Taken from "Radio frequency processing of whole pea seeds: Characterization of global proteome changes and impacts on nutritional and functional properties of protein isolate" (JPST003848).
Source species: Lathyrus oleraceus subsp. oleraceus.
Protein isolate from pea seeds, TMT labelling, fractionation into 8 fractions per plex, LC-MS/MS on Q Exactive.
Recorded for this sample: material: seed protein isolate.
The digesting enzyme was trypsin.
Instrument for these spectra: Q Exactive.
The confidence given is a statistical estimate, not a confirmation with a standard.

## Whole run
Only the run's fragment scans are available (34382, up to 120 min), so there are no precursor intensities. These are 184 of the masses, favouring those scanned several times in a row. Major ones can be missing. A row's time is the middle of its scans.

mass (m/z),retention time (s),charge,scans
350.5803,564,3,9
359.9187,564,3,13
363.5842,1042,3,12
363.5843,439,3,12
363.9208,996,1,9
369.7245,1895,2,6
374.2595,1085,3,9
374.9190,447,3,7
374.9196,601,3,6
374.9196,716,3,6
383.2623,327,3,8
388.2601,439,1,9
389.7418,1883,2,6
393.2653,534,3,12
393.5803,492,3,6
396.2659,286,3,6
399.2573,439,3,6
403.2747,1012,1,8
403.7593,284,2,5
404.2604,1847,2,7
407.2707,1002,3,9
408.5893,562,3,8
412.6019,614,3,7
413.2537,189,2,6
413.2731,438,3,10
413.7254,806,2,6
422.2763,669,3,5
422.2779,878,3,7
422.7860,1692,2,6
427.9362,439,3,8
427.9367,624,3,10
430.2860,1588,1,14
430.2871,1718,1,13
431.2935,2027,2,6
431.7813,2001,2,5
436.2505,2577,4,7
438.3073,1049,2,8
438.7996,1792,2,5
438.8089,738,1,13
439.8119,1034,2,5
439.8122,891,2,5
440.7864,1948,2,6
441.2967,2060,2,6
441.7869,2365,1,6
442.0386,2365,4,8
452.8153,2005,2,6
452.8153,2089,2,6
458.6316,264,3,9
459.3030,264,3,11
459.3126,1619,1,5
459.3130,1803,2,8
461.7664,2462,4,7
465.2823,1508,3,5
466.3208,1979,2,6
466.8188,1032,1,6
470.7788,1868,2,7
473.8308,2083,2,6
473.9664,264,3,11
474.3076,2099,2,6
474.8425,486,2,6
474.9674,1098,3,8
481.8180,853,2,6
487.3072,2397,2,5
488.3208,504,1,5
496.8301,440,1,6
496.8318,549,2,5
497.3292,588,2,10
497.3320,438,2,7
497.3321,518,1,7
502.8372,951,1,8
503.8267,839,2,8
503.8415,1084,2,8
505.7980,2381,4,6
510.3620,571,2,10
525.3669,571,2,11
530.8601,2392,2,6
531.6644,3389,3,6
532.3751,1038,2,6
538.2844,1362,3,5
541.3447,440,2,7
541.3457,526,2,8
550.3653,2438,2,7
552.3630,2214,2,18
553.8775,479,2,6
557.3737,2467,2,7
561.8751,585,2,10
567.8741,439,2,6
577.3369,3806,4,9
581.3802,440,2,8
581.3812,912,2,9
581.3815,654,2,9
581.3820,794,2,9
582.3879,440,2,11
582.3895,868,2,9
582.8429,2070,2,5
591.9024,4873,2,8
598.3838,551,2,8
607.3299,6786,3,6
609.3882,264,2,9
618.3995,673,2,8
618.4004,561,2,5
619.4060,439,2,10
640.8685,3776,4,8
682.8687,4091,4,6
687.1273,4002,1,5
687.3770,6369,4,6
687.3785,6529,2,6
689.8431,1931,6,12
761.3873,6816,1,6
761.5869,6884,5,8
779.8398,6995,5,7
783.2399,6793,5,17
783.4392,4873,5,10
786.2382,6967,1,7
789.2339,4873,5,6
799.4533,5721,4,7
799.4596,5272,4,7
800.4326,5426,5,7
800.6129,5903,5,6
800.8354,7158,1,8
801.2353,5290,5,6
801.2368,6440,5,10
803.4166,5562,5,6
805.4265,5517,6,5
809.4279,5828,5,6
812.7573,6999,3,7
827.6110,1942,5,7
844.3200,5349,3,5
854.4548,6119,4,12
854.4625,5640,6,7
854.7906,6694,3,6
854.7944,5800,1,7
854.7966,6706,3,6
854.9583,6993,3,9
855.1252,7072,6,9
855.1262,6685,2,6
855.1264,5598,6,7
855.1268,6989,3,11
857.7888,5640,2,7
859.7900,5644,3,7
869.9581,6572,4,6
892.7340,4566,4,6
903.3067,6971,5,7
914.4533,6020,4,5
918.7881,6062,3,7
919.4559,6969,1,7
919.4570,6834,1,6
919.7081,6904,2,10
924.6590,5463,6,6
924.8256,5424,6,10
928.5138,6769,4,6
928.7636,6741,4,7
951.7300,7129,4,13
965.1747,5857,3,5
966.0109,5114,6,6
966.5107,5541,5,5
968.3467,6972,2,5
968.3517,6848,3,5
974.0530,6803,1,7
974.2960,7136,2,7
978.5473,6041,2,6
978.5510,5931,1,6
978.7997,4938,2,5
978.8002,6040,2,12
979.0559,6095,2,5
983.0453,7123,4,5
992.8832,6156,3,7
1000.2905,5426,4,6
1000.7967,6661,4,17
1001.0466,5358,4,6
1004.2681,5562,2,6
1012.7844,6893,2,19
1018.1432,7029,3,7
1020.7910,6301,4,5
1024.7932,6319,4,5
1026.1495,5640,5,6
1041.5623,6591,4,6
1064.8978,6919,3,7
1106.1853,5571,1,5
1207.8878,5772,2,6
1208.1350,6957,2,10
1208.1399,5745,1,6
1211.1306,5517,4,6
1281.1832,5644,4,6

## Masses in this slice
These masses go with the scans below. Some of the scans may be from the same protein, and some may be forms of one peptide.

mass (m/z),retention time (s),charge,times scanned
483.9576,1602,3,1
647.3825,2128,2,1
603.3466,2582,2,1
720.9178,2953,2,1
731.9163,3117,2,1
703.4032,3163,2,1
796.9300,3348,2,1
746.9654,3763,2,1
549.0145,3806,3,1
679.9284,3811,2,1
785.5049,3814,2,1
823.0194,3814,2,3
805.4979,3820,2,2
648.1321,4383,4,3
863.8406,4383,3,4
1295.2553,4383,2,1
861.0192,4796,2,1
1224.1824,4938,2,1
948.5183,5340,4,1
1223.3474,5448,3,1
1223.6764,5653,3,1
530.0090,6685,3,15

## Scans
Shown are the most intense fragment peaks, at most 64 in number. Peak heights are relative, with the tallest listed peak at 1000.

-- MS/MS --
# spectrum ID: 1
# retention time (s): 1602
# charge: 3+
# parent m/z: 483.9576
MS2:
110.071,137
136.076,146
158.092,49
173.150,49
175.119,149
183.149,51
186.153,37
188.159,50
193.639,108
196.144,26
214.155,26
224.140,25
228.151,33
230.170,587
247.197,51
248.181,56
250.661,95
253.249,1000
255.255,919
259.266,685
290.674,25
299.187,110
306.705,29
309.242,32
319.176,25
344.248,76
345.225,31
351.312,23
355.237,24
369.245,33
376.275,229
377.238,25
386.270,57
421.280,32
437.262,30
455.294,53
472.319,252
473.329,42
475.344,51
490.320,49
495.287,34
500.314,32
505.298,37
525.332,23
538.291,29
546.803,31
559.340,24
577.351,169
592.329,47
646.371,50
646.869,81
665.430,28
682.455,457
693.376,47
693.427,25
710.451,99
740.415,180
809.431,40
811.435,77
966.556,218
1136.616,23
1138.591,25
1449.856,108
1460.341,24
Sequence: (tmt)-RNPIYSNK(tmt) [high, 99%]
Protein: Vicilin 47k (vc-2, D3VNE0)
Fragment annotation: 230.170 (cleaved tag), 682.455 (a4), 472.319 (a2), 376.275 (y1), 740.415 (y4), 577.351 (y3), 136.076 (imm Y), 299.187 (b3^2), 193.639 (b1^2), 1449.856 (parent), 710.451 (b4), 250.661 (b2^2), 386.270 (b1), 490.320 (y2), 500.314 (b2), 437.262 (b5^2), 693.427 (b4-17), 290.674 (b3-17^2), 559.340 (y3-18)

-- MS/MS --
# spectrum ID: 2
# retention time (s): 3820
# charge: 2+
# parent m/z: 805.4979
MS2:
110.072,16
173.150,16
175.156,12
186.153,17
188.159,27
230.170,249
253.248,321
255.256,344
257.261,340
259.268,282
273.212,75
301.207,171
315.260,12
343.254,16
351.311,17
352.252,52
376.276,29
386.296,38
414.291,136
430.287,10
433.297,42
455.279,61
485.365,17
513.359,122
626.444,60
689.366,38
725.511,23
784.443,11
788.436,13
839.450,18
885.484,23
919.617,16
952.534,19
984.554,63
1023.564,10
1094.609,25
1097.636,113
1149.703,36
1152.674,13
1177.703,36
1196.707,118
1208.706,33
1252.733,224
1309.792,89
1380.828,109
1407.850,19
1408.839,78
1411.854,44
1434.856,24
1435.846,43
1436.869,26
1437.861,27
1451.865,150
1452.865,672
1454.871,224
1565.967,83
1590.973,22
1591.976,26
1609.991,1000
Sequence: (tmt)-AIVIVTVTEGK(tmt) plus a sodium ion in place of a proton (+21.982 Da), site not determined [fairly high, 90%]
Protein: Vicilin 47k (vc-2, D3VNE0)
Fragment annotation: 1609.991 (parent), 230.170 (cleaved tag), 301.207 (b1), 414.291 (b2), 513.359 (b3), 1196.707 (y9), 1097.636 (y8), 1309.792 (y10), 273.212 (a1), 984.554 (y7), 626.444 (b4), 433.297 (y2), 386.296 (a2), 1149.703 (a9), 1177.703 (b9), 376.276 (y1), 725.511 (b5), 885.484 (y6), 485.365 (a3), 784.443 (y5)

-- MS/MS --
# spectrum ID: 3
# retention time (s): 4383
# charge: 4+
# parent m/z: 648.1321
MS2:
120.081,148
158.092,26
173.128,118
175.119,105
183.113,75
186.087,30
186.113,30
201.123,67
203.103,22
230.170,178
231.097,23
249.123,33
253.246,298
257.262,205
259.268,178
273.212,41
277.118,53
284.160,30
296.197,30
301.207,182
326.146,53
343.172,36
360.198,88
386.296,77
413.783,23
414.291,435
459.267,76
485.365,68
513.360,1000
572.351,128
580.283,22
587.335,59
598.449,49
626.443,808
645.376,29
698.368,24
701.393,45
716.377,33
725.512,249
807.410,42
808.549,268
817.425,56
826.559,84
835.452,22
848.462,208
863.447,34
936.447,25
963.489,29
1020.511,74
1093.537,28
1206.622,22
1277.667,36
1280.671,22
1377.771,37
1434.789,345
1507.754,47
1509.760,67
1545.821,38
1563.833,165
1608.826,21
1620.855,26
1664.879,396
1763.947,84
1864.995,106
Compared with scan 2, the neutral mass is about 979.52 Da heavier. Shared peaks include scan 2's b1, b2, b3, b4 and b5. Moved by the same mass: scan 2's y5 to 1763.947 (y14 here), y6 to 1864.995 (y15 here).
Sequence: (tmt)-AIVIVTVTEGK(tmt)GDFELVGQR [high, 99%]
Protein: Vicilin 47k (vc-2, D3VNE0)
Fragment annotation: 513.360 (b3), 626.443 (b4), 414.291 (b2), 1664.879 (y13), 1434.789 (y11), 808.549 (b6-18), 725.512 (b5), 848.462 (y7), 301.207 (b1), 230.170 (cleaved tag), 1563.833 (y12), 120.081 (imm F), 572.351 (y5), 173.128 (internal VT-28), 1864.995 (y15), 175.119 (y1), 360.198 (y3), 1763.947 (y14), 826.559 (b6), 386.296 (a2), 459.267 (y4), 183.113 (internal VT-18), 1020.511 (y9), 485.365 (a3), 201.123 (internal VT), 587.335 (internal GK(tmt)GD), 277.118 (internal FE), 598.449 (a4), 701.393 (y6), 273.212 (a1), 1545.821 (y12-18), 1377.771 (y10), 343.172 (y3-17), 249.123 (internal FE-28), 186.087 (internal GQ), 963.489 (y8), 645.376 (internal TEGK(tmt)), 158.092 (y1-17), 231.097 (internal TE), 203.103 (internal TE-28)

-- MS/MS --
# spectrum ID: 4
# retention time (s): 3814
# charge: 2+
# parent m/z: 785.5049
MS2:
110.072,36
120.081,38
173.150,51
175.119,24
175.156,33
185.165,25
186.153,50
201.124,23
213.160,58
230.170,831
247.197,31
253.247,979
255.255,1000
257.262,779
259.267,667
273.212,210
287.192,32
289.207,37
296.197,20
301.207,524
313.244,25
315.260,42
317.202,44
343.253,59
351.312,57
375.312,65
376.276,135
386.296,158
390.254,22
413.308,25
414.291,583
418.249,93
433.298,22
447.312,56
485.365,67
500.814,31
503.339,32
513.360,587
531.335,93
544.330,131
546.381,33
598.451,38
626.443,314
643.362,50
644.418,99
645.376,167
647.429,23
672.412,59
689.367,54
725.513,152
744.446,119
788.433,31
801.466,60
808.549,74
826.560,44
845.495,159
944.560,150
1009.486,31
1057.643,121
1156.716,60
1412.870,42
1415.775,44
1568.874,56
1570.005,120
Relative to scan 2, this peptide measures about 39.99 Da lighter. Shared peaks include that scan's b1, b2, b3, b4, b5, y1 and y2. Shifted by that mass: that scan's y5 to 744.446, y6 to 845.495, y7 to 944.560, y8 to 1057.643, y9 to 1156.716.
Sequence: (tmt)-AIVIVTVTE(-h2o)GK(tmt) [low, 55%]; alternatively (tmt)-AIVIVTVT(-h2o)EGK(tmt) [very low, 30%]
Protein: Vicilin 47k (vc-2, D3VNE0)
Fragment annotation for the first candidate: 230.170 (cleaved tag), 513.360 (b3), 414.291 (b2), 301.207 (b1), 626.443 (b4), 273.212 (a1), 645.376 (y4), 845.495 (y6), 386.296 (a2), 725.513 (b5), 944.560 (y7), 376.276 (y1), 544.330 (y3), 1057.643 (y8), 1570.005 (parent), 744.446 (y5), 808.549 (b6-18), 485.365 (a3), 1156.716 (y9), 826.560 (b6), 598.451 (a4), 433.298 (y2)

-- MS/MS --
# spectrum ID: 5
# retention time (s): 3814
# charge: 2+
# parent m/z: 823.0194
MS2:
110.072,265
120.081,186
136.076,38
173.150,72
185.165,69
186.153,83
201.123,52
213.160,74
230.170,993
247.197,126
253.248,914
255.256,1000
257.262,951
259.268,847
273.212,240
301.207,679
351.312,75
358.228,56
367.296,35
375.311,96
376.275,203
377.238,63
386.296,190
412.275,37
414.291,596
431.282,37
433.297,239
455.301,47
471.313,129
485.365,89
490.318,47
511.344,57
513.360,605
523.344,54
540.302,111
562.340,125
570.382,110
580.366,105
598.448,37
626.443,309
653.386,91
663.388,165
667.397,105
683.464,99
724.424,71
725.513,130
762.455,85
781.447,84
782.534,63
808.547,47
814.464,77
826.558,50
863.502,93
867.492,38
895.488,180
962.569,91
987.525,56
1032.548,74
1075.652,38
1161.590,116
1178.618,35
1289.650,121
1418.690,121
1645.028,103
Compared with scan 3, this peptide measures about 944.48 Da lighter. Recurring here: scan 3's b1, b2, b3, b4, b5 and b6. Shifted by that mass: that scan's y10 to 433.297 (y2 here), y11 to 490.318 (y3 here).
Sequence: (tmt)-AIVIVTVTEGK(tmt)G [high, 99%]
Protein: Vicilin 47k (vc-2, D3VNE0)
Fragment annotation: 230.170 (cleaved tag), 301.207 (b1), 513.360 (b3), 414.291 (b2), 626.443 (b4), 273.212 (a1), 433.297 (y2), 386.296 (a2), 725.513 (b5), 1645.028 (parent), 485.365 (a3), 826.558 (b6), 808.547 (b6-18), 490.318 (y3), 598.448 (a4)

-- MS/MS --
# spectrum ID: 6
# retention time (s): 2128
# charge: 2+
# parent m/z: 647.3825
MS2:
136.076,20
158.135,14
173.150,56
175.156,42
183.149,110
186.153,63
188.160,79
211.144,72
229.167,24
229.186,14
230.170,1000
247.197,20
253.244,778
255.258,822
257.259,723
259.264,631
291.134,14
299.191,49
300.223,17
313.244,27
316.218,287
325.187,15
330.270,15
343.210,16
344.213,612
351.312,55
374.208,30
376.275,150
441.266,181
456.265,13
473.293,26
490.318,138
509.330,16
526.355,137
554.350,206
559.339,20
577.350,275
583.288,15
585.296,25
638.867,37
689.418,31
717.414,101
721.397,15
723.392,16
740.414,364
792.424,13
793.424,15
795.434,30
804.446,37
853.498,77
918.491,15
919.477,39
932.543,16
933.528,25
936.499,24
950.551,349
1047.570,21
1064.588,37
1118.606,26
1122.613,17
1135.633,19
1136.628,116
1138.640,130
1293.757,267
Against scan 1, this peptide measures about 156.10 Da lighter. Recurring here: scan 1's y1, y2, y3 and y4. Moved by the same mass: scan 1's b2 to 344.213 (b1 here), b4 to 554.350 (b3 here).
Sequence: (tmt)-NPIYSNK(tmt) [high, 99%]
Protein: Vicilin 47k (vc-2, D3VNE0)
Fragment annotation: 230.170 (cleaved tag), 344.213 (b1), 740.414 (y4), 950.551 (y6), 316.218 (a1), 577.350 (y3), 1293.757 (parent), 554.350 (b3), 441.266 (b2), 376.275 (y1), 490.318 (y2), 526.355 (a3), 717.414 (b4), 853.498 (y5), 804.446 (b5), 638.867 (parent-17^2), 689.418 (a4), 374.208 (internal PIY), 473.293 (y2-17), 933.528 (y6-17), 559.339 (y3-18), 136.076 (imm Y), 932.543 (y6-18), 723.392 (y4-17), 918.491 (b6)

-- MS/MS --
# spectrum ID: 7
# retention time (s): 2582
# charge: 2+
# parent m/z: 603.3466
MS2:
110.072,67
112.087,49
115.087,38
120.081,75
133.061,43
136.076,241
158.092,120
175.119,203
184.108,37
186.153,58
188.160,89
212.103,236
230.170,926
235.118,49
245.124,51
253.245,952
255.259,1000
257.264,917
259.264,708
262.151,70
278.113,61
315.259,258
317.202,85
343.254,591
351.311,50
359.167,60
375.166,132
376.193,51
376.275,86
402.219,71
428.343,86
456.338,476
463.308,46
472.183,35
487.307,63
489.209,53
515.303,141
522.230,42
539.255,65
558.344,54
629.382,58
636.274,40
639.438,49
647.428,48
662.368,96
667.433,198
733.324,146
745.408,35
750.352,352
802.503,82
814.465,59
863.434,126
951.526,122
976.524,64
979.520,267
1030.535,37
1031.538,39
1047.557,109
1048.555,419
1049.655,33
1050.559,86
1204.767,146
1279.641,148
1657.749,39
Sequence: (tmt)-LLPNYNSR [high, 99%]
Protein: Vicilin 47k (vc-2, D3VNE0)
Fragment annotation: 230.170 (cleaved tag), 343.254 (b1), 456.338 (b2), 750.352 (y6), 315.259 (a1), 136.076 (imm Y), 175.119 (y1), 667.433 (b4), 733.324 (y6-17), 375.166 (internal PNY), 863.434 (y7), 158.092 (y1-17), 428.343 (a2), 262.151 (y2), 539.255 (y4), 359.167 (y3-17), 489.209 (internal PNYN), 245.124 (y2-17), 376.193 (y3), 639.438 (a4), 112.087 (imm R-17), 522.230 (y4-17), 636.274 (y5-17)

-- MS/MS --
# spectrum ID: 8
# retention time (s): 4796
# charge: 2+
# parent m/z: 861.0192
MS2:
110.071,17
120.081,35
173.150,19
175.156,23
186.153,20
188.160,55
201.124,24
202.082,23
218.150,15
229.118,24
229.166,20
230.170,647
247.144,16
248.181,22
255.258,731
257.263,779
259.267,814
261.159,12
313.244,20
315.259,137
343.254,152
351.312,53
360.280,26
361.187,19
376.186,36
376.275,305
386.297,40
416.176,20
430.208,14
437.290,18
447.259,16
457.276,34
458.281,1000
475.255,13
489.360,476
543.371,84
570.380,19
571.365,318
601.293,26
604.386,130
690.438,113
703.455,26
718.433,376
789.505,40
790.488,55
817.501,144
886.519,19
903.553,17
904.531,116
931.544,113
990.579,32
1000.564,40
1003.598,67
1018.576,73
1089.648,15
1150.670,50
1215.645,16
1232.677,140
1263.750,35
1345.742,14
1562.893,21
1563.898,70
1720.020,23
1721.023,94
Sequence: (tmt)-LDLFVNSVDLK(tmt) [low, 50%]; alternatively (tmt)-LDIFVNSVDIK(tmt) [low, 50%]
Protein: Vicilin 47k (vc-2, D3VNE0)
Fragment annotation for the first candidate: 458.281 (b2), 230.170 (cleaved tag), 489.360 (y2), 718.433 (b4), 571.365 (b3), 376.275 (y1), 343.254 (b1), 817.501 (b5), 1232.677 (b9), 315.259 (a1), 604.386 (y3), 904.531 (y6), 690.438 (a4), 931.544 (b6), 1721.023 (parent), 543.371 (a3), 1018.576 (b7), 1003.598 (y7), 790.488 (y5), 1150.670 (y8), 789.505 (a5), 1000.564 (b7-18), 376.186 (internal DLF), 1263.750 (y9), 120.081 (imm F), 990.579 (a7), 703.455 (y4), 201.124 (internal DL-28), 229.118 (internal DL), 202.082 (internal NS), 416.176 (internal NSVD), 361.187 (internal FVN), 886.519 (y6-18), 903.553 (a6), 247.144 (internal FV), 1215.645 (b9-17), 475.255 (internal DLFV), 261.159 (internal LF)

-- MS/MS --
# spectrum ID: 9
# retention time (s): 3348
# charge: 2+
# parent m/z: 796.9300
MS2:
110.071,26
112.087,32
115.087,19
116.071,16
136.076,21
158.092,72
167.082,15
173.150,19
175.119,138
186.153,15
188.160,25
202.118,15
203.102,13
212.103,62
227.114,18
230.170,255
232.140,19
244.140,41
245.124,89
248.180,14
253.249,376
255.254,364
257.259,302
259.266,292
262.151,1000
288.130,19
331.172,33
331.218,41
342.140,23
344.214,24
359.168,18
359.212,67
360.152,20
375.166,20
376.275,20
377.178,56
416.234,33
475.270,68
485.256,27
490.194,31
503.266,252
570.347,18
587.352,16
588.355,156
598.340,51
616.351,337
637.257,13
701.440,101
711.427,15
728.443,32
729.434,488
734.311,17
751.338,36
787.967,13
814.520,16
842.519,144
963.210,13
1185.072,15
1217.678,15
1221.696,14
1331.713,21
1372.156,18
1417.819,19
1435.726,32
Sequence: (tmt)-EGSLLLPNYN(deam)SR [high, 99%]
Protein: Vicilin 47k (vc-2, D3VNE0)
Fragment annotation: 262.151 (y2), 729.434 (b5), 616.351 (b4), 230.170 (cleaved tag), 503.266 (b3), 588.355 (a4), 842.519 (b6), 175.119 (y1), 701.440 (a5), 245.124 (y2-17), 158.092 (y1-17), 475.270 (a3), 359.212 (b1), 212.103 (internal PN), 377.178 (y3), 598.340 (b4-18), 244.140 (y2-18), 331.218 (a1), 751.338 (y6), 416.234 (b2), 112.087 (imm R-17), 490.194 (internal PNYN(deam)), 485.256 (b3-18), 1331.713 (b10), 136.076 (imm Y), 375.166 (internal PNY), 360.152 (y3-17), 359.168 (y3-18), 734.311 (y6-17), 814.520 (a6), 711.427 (b5-18), 637.257 (y5-17)

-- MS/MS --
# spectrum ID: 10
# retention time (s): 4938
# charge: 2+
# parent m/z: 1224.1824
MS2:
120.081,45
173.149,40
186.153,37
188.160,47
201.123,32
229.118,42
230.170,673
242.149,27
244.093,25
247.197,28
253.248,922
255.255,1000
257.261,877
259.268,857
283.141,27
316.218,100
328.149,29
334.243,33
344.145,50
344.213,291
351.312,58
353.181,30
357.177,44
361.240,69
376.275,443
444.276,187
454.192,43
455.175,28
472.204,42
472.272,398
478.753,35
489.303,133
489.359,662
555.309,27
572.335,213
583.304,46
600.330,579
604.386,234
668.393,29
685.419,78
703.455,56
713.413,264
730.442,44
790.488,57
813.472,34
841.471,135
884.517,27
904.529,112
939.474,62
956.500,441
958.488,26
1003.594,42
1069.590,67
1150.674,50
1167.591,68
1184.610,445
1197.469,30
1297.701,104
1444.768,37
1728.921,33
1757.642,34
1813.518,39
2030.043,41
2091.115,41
Sequence: (tmt)-NQQLQDLDLFVNSVDLK(tmt) [low, 50%]; alternatively (tmt)-NQQLQDLDIFVNSVDIK(tmt) [low, 50%]
Protein: Vicilin 47k (vc-2, D3VNE0)
Fragment annotation for the first candidate: 230.170 (cleaved tag), 489.359 (y2), 600.330 (b3), 1184.610 (b8), 376.275 (y1), 956.500 (b6), 472.272 (b2), 344.213 (b1), 713.413 (b4), 604.386 (y3), 572.335 (a3), 444.276 (a2), 841.471 (b5), 904.529 (y6), 1297.701 (b9), 316.218 (a1), 685.419 (a4), 1167.591 (b8-17), 1069.590 (b7), 939.474 (b6-17), 790.488 (y5), 703.455 (y4), 344.145 (internal DLD), 1150.674 (y8), 583.304 (b3-17), 120.081 (imm F), 357.177 (internal LQD), 1003.594 (y7), 472.204 (internal QDLD), 229.118 (internal DL), 1444.768 (b10), 813.472 (a5), 201.123 (internal DL-28), 242.149 (internal QL), 244.093 (internal QD)

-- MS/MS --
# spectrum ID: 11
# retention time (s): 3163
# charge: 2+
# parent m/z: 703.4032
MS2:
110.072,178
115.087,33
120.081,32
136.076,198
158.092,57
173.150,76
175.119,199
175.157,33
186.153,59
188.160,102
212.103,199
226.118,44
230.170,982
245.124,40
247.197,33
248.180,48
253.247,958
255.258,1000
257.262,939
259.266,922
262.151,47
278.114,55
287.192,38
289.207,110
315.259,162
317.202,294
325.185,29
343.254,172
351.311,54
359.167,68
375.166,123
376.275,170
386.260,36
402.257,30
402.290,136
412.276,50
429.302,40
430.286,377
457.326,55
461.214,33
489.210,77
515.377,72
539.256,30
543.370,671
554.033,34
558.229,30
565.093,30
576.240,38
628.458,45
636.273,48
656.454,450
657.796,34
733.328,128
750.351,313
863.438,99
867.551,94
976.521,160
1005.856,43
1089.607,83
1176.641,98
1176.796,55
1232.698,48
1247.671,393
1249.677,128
Compared with scan 7, the neutral mass is about 200.11 Da heavier. The peaks in common include that scan's y1, y2, y4, y6 and y7. Shifted by that mass: scan 7's b1 to 543.370 (b3 here), b2 to 656.454 (b4 here), b4 to 867.551 (b6 here).
Sequence: (tmt)-SLLLPNYNSR [high, 99%]
Protein: Vicilin 47k (vc-2, D3VNE0)
Fragment annotation: 230.170 (cleaved tag), 543.370 (b3), 656.454 (b4), 430.286 (b2), 750.351 (y6), 317.202 (b1), 175.119 (y1), 136.076 (imm Y), 976.521 (y8), 402.290 (a2), 733.328 (y6-17), 375.166 (internal PNY), 289.207 (a1), 863.438 (y7), 867.551 (b6), 1089.607 (y9), 489.210 (internal PNYN), 515.377 (a3), 359.167 (y3-17), 158.092 (y1-17), 412.276 (b2-18), 636.273 (y5-17), 262.151 (y2), 628.458 (a4), 245.124 (y2-17), 576.240 (internal PNYNS), 539.256 (y4), 325.185 (internal LPN)

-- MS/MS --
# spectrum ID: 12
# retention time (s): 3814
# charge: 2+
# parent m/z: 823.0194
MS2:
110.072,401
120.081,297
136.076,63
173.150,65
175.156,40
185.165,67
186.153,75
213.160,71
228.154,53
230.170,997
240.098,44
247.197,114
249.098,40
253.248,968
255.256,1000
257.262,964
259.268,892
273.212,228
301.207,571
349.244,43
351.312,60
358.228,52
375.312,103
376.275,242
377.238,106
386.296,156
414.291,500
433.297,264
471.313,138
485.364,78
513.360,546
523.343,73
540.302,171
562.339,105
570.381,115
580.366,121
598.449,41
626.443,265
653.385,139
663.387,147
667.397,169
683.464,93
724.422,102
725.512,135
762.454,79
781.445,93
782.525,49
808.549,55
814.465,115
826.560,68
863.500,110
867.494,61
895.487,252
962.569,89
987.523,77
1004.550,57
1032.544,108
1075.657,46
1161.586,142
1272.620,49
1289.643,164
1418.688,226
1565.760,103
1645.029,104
Same precursor as scan 5 and at about the same time. Shared peaks include that scan's b1, b2, b3, b4, b5, b6 and y2.
Sequence: (tmt)-AIVIVTVTEGK(tmt)G [high, 98%]
Protein: Vicilin 47k (vc-2, D3VNE0)
Fragment annotation: 230.170 (cleaved tag), 301.207 (b1), 513.360 (b3), 414.291 (b2), 626.443 (b4), 433.297 (y2), 273.212 (a1), 386.296 (a2), 725.512 (b5), 1645.029 (parent), 485.364 (a3), 826.560 (b6), 808.549 (b6-18), 598.449 (a4)

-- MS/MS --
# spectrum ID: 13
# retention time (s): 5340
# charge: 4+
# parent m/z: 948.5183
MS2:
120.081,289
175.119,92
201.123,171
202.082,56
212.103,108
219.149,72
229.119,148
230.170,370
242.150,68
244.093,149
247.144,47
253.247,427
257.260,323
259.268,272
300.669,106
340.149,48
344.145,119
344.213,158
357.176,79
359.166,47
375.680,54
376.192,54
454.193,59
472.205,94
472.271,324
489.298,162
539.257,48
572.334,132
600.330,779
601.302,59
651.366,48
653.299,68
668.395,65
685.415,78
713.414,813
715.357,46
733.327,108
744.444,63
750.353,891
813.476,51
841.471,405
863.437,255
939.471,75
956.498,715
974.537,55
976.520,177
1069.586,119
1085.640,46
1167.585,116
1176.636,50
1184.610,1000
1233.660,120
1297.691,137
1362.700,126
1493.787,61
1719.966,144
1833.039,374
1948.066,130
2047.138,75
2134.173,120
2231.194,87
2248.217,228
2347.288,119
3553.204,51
Sequence: (tmt)-NQQLQDLDLFVNSVDLK(tmt)EGSLLLPNYNSR [low, 50%]; alternatively (tmt)-NQQLQDLDIFVNSVDIK(tmt)EGSLLLPNYNSR [low, 50%]
Protein: Vicilin 47k (vc-2, D3VNE0)
Fragment annotation for the first candidate: 1184.610 (b8), 750.353 (y6), 713.414 (b4), 600.330 (b3), 956.498 (b6), 841.471 (b5), 1833.039 (y14), 230.170 (cleaved tag), 472.271 (b2), 120.081 (imm F), 863.437 (y7), 2248.217 (y18), 976.520 (y8), 201.123 (internal SL), 344.213 (b1), 244.093 (internal QD), 229.119 (internal DL), 1719.966 (y13), 1297.691 (b9), 572.334 (a3), 1948.066 (y15), 1362.700 (y12), 1233.660 (y11), 2134.173 (y17), 2347.288 (y19), 1069.586 (b7), 344.145 (internal DLD), 1167.585 (b8-17), 212.103 (internal PN), 733.327 (y6-17), 472.205 (internal QDLD), 175.119 (y1), 2231.194 (y18-17), 357.176 (internal LQD), 685.415 (a4), 2047.138 (y16), 939.471 (b6-17), 219.149 (internal FV-28), 242.150 (internal QL), 653.299 (y5), 202.082 (internal NS), 974.537 (y15^2), 375.680 (y6^2), 376.192 (y3), 813.476 (a5), 1176.636 (y10), 539.257 (y4), 359.166 (y3-17), 247.144 (internal FV)

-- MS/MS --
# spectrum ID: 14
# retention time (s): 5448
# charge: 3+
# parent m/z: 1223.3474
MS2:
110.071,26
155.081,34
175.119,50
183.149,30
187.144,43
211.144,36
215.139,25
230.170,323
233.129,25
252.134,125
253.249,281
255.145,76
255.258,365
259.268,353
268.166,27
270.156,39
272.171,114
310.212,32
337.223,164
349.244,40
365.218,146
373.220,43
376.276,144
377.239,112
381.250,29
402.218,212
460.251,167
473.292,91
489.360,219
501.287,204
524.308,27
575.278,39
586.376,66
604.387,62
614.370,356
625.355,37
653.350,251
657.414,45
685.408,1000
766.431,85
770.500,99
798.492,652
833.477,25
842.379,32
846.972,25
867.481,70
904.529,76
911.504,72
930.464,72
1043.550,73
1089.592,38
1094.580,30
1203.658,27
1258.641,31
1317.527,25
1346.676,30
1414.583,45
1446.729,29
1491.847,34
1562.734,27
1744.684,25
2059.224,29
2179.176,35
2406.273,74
Sequence: (tmt)-FFELTPEK(tmt)NQQLQDLDLFVNSVDLK(tmt) [low, 45%]; alternatively (tmt)-FFEITPEK(tmt)NQQLQDLDIFVNSVDIK(tmt) [low, 45%]
Protein: Vicilin 47k (vc-2, D3VNE0)
Fragment annotation for the first candidate: 230.170 (cleaved tag), 653.350 (b3), 489.360 (y2), 376.276 (y1), 377.239 (b1), 766.431 (b4), 904.529 (y6), 867.481 (b5), 586.376 (y3-18), 604.387 (y3), 349.244 (a1), 625.355 (a3), 524.308 (b2), 846.972 (b10^2)

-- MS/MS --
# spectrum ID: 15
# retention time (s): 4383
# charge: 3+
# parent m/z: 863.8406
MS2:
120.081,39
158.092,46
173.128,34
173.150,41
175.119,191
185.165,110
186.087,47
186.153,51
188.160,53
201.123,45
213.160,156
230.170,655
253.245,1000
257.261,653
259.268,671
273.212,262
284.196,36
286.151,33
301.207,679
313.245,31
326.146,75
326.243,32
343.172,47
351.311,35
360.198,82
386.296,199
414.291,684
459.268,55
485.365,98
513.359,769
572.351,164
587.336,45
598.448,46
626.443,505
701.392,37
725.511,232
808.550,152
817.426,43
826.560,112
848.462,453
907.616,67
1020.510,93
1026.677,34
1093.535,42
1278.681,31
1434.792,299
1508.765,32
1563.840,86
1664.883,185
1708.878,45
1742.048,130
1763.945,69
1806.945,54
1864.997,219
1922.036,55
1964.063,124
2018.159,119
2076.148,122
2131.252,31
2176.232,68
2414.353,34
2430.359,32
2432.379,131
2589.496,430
The same neutral mass as scan 3, in a different charge state and at about the same time. The peaks in common include scan 3's y6, y7, y9, y11, y12, y13, y14 and y15.
Sequence: (tmt)-AIVIVTVTEGK(tmt)GDFELVGQR [high, 99%]
Protein: Vicilin 47k (vc-2, D3VNE0)
Fragment annotation: 513.359 (b3), 414.291 (b2), 301.207 (b1), 230.170 (cleaved tag), 626.443 (b4), 848.462 (y7), 2589.496 (parent), 1434.792 (y11), 273.212 (a1), 725.511 (b5), 1864.997 (y15), 386.296 (a2), 175.119 (y1), 1664.883 (y13), 572.351 (y5), 213.160 (internal IV), 808.550 (b6-18), 1742.048 (b13), 1964.063 (y16), 2018.159 (b15), 826.560 (b6), 185.165 (internal IV-28), 485.365 (a3), 1020.510 (y9), 1563.840 (y12), 360.198 (y3), 1763.945 (y14), 2176.232 (y18), 907.616 (b7-18), 459.268 (y4), 343.172 (y3-17), 186.087 (internal GQ), 598.448 (a4), 158.092 (y1-17), 201.123 (internal VT), 587.336 (internal GK(tmt)GD), 120.081 (imm F), 701.392 (y6), 173.128 (internal VT-28), 1026.677 (b8), 286.151 (y2-17), 326.243 (internal IVI), 2131.252 (b16)

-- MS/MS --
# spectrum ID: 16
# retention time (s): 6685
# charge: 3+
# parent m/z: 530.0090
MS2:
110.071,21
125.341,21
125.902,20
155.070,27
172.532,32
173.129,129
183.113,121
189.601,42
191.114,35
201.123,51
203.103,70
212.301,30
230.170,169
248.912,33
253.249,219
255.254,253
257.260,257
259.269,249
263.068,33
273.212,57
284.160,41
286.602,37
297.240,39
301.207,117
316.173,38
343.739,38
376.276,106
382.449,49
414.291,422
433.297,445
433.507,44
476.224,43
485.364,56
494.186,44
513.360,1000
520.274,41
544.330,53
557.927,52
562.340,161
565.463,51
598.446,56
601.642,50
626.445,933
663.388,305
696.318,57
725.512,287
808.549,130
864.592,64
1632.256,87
Compared with scan 2, this peptide measures about 21.98 Da lighter. The peaks in common include scan 2's b1, b2, b3, b4, b5, y1 and y2.
Sequence: (tmt)-AIVIVTVTEGK(tmt) [high, 99%]
Protein: Vicilin 47k (vc-2, D3VNE0)
Fragment annotation: 513.360 (b3), 626.445 (b4), 433.297 (y2), 414.291 (b2), 663.388 (y4), 725.512 (b5), 230.170 (cleaved tag), 562.340 (y3), 808.549 (b6-18), 173.129 (internal VT-28), 183.113 (internal VT-18), 301.207 (b1), 376.276 (y1), 273.212 (a1), 598.446 (a4), 485.364 (a3), 544.330 (y3-18), 201.123 (internal VT)

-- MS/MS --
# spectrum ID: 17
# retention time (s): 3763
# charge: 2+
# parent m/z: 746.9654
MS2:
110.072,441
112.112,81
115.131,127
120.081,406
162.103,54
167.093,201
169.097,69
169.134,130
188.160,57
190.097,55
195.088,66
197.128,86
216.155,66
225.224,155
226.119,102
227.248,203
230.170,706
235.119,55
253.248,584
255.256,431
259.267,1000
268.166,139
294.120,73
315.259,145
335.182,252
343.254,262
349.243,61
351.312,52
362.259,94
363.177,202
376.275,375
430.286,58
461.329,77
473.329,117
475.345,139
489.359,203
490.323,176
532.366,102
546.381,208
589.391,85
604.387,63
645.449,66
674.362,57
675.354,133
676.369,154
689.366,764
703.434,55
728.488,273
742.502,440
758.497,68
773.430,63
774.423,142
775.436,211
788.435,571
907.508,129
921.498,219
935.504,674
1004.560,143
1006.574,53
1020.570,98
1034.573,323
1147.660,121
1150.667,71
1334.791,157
Sequence: (tmt)-LFVNSVDLK(tmt) [low, 45%]; alternatively (tmt)-IFVNSVDIK(tmt) [low, 45%]
Protein: Vicilin 47k (vc-2, D3VNE0)
Fragment annotation for the first candidate: 230.170 (cleaved tag), 120.081 (imm F), 376.275 (y1), 343.254 (b1), 489.359 (y2), 490.323 (b2), 315.259 (a1), 1004.560 (b7), 589.391 (b3), 1150.667 (y8), 604.387 (y3), 703.434 (b4)

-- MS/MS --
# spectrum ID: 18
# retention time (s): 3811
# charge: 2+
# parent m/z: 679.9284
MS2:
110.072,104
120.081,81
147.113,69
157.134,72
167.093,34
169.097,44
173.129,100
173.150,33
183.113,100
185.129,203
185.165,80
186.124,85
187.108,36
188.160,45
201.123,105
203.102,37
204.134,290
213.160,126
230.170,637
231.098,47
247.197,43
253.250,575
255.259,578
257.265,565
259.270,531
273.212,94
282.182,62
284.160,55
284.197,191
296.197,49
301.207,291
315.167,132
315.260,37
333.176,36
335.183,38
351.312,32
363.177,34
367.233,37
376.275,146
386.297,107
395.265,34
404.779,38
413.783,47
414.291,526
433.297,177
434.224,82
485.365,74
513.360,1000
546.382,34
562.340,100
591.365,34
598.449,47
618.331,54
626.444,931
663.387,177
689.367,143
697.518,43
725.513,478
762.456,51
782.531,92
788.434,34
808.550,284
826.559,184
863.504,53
Compared with scan 16, this peptide measures about 229.16 Da lighter. The peaks in common include that scan's y1, y2, y3 and y4. Shifted by that mass: scan 16's b2 to 185.129, b3 to 284.197.
Sequence: AIVIVTVTEGK(tmt) [fairly high, 90%]
Protein: Vicilin 47k (vc-2, D3VNE0)
Fragment annotation: 230.170 (cleaved tag), 185.129 (b2), 284.197 (b3), 663.387 (y4), 433.297 (y2), 376.275 (y1), 562.340 (y3), 157.134 (a2), 863.504 (y6), 762.456 (y5)

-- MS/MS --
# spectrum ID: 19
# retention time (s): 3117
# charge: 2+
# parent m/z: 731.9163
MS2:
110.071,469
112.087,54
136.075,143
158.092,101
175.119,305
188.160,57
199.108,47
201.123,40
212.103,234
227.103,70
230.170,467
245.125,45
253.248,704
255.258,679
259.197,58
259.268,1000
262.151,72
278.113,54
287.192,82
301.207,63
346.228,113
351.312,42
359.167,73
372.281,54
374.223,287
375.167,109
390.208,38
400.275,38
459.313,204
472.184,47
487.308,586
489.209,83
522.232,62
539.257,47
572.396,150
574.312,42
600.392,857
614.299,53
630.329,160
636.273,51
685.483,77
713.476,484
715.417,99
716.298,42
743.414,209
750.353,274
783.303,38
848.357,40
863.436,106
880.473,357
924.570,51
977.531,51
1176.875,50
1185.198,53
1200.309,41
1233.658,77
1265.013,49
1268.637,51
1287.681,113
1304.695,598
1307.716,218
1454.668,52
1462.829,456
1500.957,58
Against scan 11, the neutral mass is about 57.03 Da heavier. Recurring here: scan 11's y1, y2, y4, y6 and y7. Shifted by that mass: scan 11's b1 to 374.223 (b2 here), b2 to 487.308 (b3 here), b3 to 600.392 (b4 here), b4 to 713.476 (b5 here), b6 to 924.570 (b7 here).
Sequence: (tmt)-GSLLLPNYNSR [high, 99%]
Protein: Vicilin 47k (vc-2, D3VNE0)
Fragment annotation: 600.392 (b4), 487.308 (b3), 713.476 (b5), 230.170 (cleaved tag), 1462.829 (parent), 175.119 (y1), 374.223 (b2), 750.353 (y6), 459.313 (a3), 572.396 (a4), 136.075 (imm Y), 346.228 (a2), 375.167 (internal PNY), 863.436 (y7), 158.092 (y1-17), 489.209 (internal PNYN), 287.192 (b1), 685.483 (a5), 359.167 (y3-17), 262.151 (y2), 522.232 (y4-17), 259.197 (a1), 112.087 (imm R-17), 636.273 (y5-17), 924.570 (b7), 539.257 (y4), 245.125 (y2-17)

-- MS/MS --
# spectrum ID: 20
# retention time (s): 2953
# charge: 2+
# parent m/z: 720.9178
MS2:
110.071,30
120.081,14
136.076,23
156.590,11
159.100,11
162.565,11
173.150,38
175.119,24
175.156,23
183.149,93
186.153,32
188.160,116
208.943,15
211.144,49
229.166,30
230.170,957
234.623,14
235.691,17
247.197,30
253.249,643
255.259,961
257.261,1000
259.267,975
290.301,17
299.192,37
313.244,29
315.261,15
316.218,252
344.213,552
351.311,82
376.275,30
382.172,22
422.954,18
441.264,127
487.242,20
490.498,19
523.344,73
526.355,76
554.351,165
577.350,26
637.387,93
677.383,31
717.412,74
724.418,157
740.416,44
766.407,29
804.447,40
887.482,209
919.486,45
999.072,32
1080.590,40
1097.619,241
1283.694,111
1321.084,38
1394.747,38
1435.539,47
Compared with scan 6, the neutral mass is about 147.07 Da heavier. The peaks in common include scan 6's b1, b2, b3, b4 and b5. Shifted by that mass: scan 6's y1 to 523.344 (y2 here), y2 to 637.387 (y3 here), y3 to 724.418 (y4 here), y4 to 887.482 (y5 here), y6 to 1097.619 (y7 here).
Sequence: (tmt)-NPIYSNK(tmt)F [high, 99%]
Protein: Vicilin 47k (vc-2, D3VNE0)
Fragment annotation: 230.170 (cleaved tag), 344.213 (b1), 316.218 (a1), 1097.619 (y7), 887.482 (y5), 554.351 (b3), 724.418 (y4), 441.264 (b2), 637.387 (y3), 526.355 (a3), 717.412 (b4), 523.344 (y2), 1080.590 (y7-17), 804.447 (b5), 136.076 (imm Y), 120.081 (imm F)

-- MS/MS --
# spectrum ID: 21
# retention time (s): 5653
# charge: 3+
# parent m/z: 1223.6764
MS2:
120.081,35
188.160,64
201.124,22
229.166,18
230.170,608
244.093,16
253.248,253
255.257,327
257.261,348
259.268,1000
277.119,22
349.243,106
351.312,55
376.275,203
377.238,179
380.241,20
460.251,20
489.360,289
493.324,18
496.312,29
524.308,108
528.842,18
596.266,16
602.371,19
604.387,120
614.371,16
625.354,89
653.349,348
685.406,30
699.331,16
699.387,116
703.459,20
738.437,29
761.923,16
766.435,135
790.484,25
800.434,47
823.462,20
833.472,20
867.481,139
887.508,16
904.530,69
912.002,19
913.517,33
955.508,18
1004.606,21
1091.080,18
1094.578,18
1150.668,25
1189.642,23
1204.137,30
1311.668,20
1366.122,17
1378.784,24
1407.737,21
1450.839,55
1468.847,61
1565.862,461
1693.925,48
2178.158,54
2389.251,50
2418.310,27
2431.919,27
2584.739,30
Sequence: (tmt)-FFELTPEK(tmt)N(deam)QQLQDLDLFVNSVDLK(tmt) [low, 45%]; alternatively (tmt)-FFEITPEK(tmt)N(deam)QQLQDLDIFVNSVDIK(tmt) [low, 45%]
Protein: Vicilin 47k (vc-2, D3VNE0)
Fragment annotation for the first candidate: 230.170 (cleaved tag), 1565.862 (b9), 653.349 (b3), 489.360 (y2), 376.275 (y1), 377.238 (b1), 867.481 (b5), 766.435 (b4), 604.387 (y3), 699.387 (internal PEK(tmt)N(deam)), 524.308 (b2), 349.243 (a1), 625.354 (a3), 904.530 (y6), 1450.839 (b8), 2178.158 (b14), 2389.251 (b16-17), 1693.925 (b10), 120.081 (imm F), 685.406 (internal TPEK(tmt)), 496.312 (a2), 738.437 (a4), 790.484 (y5), 1150.668 (y8), 1378.784 (y10), 277.119 (internal FE), 703.459 (y4), 955.508 (internal PEK(tmt)N(deam)QQ), 887.508 (y6-17), 244.093 (internal N(deam)Q)

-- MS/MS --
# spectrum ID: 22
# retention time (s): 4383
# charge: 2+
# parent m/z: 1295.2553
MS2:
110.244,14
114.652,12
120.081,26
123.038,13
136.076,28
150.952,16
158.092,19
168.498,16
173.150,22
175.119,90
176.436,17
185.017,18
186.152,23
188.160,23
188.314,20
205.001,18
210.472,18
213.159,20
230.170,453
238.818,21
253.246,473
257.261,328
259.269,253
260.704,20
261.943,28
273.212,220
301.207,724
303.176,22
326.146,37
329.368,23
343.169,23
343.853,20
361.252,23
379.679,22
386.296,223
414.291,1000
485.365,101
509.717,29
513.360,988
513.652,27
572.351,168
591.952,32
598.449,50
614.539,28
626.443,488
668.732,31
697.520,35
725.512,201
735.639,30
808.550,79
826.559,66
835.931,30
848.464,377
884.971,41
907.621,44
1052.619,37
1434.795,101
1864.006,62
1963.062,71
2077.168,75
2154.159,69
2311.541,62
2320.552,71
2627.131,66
Same neutral mass as scan 3, in a different charge state and at about the same time. Recurring here: scan 3's b3, b4, b5, b6, y1, y5, y7 and y11.
Sequence: (tmt)-AIVIVTVTEGK(tmt)GDFELVGQR [high, 99%]
Protein: Vicilin 47k (vc-2, D3VNE0)
Fragment annotation: 414.291 (b2), 513.360 (b3), 301.207 (b1), 626.443 (b4), 230.170 (cleaved tag), 848.464 (y7), 386.296 (a2), 273.212 (a1), 725.512 (b5), 572.351 (y5), 1434.795 (y11), 485.365 (a3), 175.119 (y1), 808.550 (b6-18), 826.559 (b6), 598.449 (a4), 907.621 (b7-18), 697.520 (a5), 120.081 (imm F), 343.169 (y3-17), 303.176 (y2), 213.159 (internal IV), 158.092 (y1-17)

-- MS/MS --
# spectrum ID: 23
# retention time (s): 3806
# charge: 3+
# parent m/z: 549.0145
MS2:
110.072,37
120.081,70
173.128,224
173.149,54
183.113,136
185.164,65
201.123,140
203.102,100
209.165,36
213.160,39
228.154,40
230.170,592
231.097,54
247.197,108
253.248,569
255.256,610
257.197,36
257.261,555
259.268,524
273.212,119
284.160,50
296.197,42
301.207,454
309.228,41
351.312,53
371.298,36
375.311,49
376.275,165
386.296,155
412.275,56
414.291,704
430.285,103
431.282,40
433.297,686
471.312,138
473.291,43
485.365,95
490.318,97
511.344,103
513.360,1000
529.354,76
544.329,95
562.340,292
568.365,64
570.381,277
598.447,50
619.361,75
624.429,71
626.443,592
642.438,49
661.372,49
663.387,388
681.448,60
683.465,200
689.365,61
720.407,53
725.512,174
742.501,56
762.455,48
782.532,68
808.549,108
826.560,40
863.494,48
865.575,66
The same neutral mass as scan 5, in a different charge state and at about the same time. Recurring here: that scan's b1, b2, b3, b4, b5, b6, y2 and y3.
Sequence: (tmt)-AIVIVTVTEGK(tmt)G [high, 99%]
Protein: Vicilin 47k (vc-2, D3VNE0)
Fragment annotation: 513.360 (b3), 414.291 (b2), 433.297 (y2), 230.170 (cleaved tag), 626.443 (b4), 301.207 (b1), 725.512 (b5), 386.296 (a2), 273.212 (a1), 808.549 (b6-18), 490.318 (y3), 485.365 (a3), 544.329 (internal EGK(tmt)), 619.361 (y4), 720.407 (y5), 598.447 (a4), 473.291 (y3-17), 826.560 (b6)

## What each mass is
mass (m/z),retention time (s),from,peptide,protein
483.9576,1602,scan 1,(tmt)-RNPIYSNK(tmt),vc-2
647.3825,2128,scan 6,(tmt)-NPIYSNK(tmt),vc-2
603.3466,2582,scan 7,(tmt)-LLPNYNSR,vc-2
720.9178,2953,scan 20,(tmt)-NPIYSNK(tmt)F,vc-2
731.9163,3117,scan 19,(tmt)-GSLLLPNYNSR,vc-2
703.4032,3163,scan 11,(tmt)-SLLLPNYNSR,vc-2
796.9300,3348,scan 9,(tmt)-EGSLLLPNYN(deam)SR,vc-2
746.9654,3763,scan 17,(tmt)-LFVNSVDLK(tmt) (I or L uncertain),vc-2
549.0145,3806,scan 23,(tmt)-AIVIVTVTEGK(tmt)G,vc-2
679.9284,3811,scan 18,AIVIVTVTEGK(tmt),vc-2
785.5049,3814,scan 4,(tmt)-AIVIVTVTE(-h2o)GK(tmt) (site uncertain),vc-2
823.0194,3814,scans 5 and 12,(tmt)-AIVIVTVTEGK(tmt)G,vc-2
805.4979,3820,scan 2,"(tmt)-AIVIVTVTEGK(tmt) and a sodium ion in place of a proton (+21.982 Da), position not fixed by the fragments",vc-2
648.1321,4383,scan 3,(tmt)-AIVIVTVTEGK(tmt)GDFELVGQR,vc-2
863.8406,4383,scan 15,(tmt)-AIVIVTVTEGK(tmt)GDFELVGQR,vc-2
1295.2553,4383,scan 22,(tmt)-AIVIVTVTEGK(tmt)GDFELVGQR,vc-2
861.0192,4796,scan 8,(tmt)-LDLFVNSVDLK(tmt) (I or L uncertain),vc-2
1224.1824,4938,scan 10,(tmt)-NQQLQDLDLFVNSVDLK(tmt) (I or L uncertain),vc-2
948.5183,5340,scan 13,(tmt)-NQQLQDLDLFVNSVDLK(tmt)EGSLLLPNYNSR (I or L uncertain),vc-2
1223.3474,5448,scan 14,(tmt)-FFELTPEK(tmt)NQQLQDLDLFVNSVDLK(tmt) (I or L uncertain),vc-2
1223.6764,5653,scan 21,(tmt)-FFELTPEK(tmt)N(deam)QQLQDLDLFVNSVDLK(tmt) (I or L uncertain),vc-2
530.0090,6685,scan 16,(tmt)-AIVIVTVTEGK(tmt),vc-2

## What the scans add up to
- Scans 1, 2, 3, 4, 5, 6, 7, 8, 9, 10, 11, 12, 13, 14, 15, 16, 17, 18, 19, 20, 21, 22 and 23: 15 peptides of Vicilin 47k (vc-2, D3VNE0). These scans cover residues 258-266 and 269-325 of its 441 residues.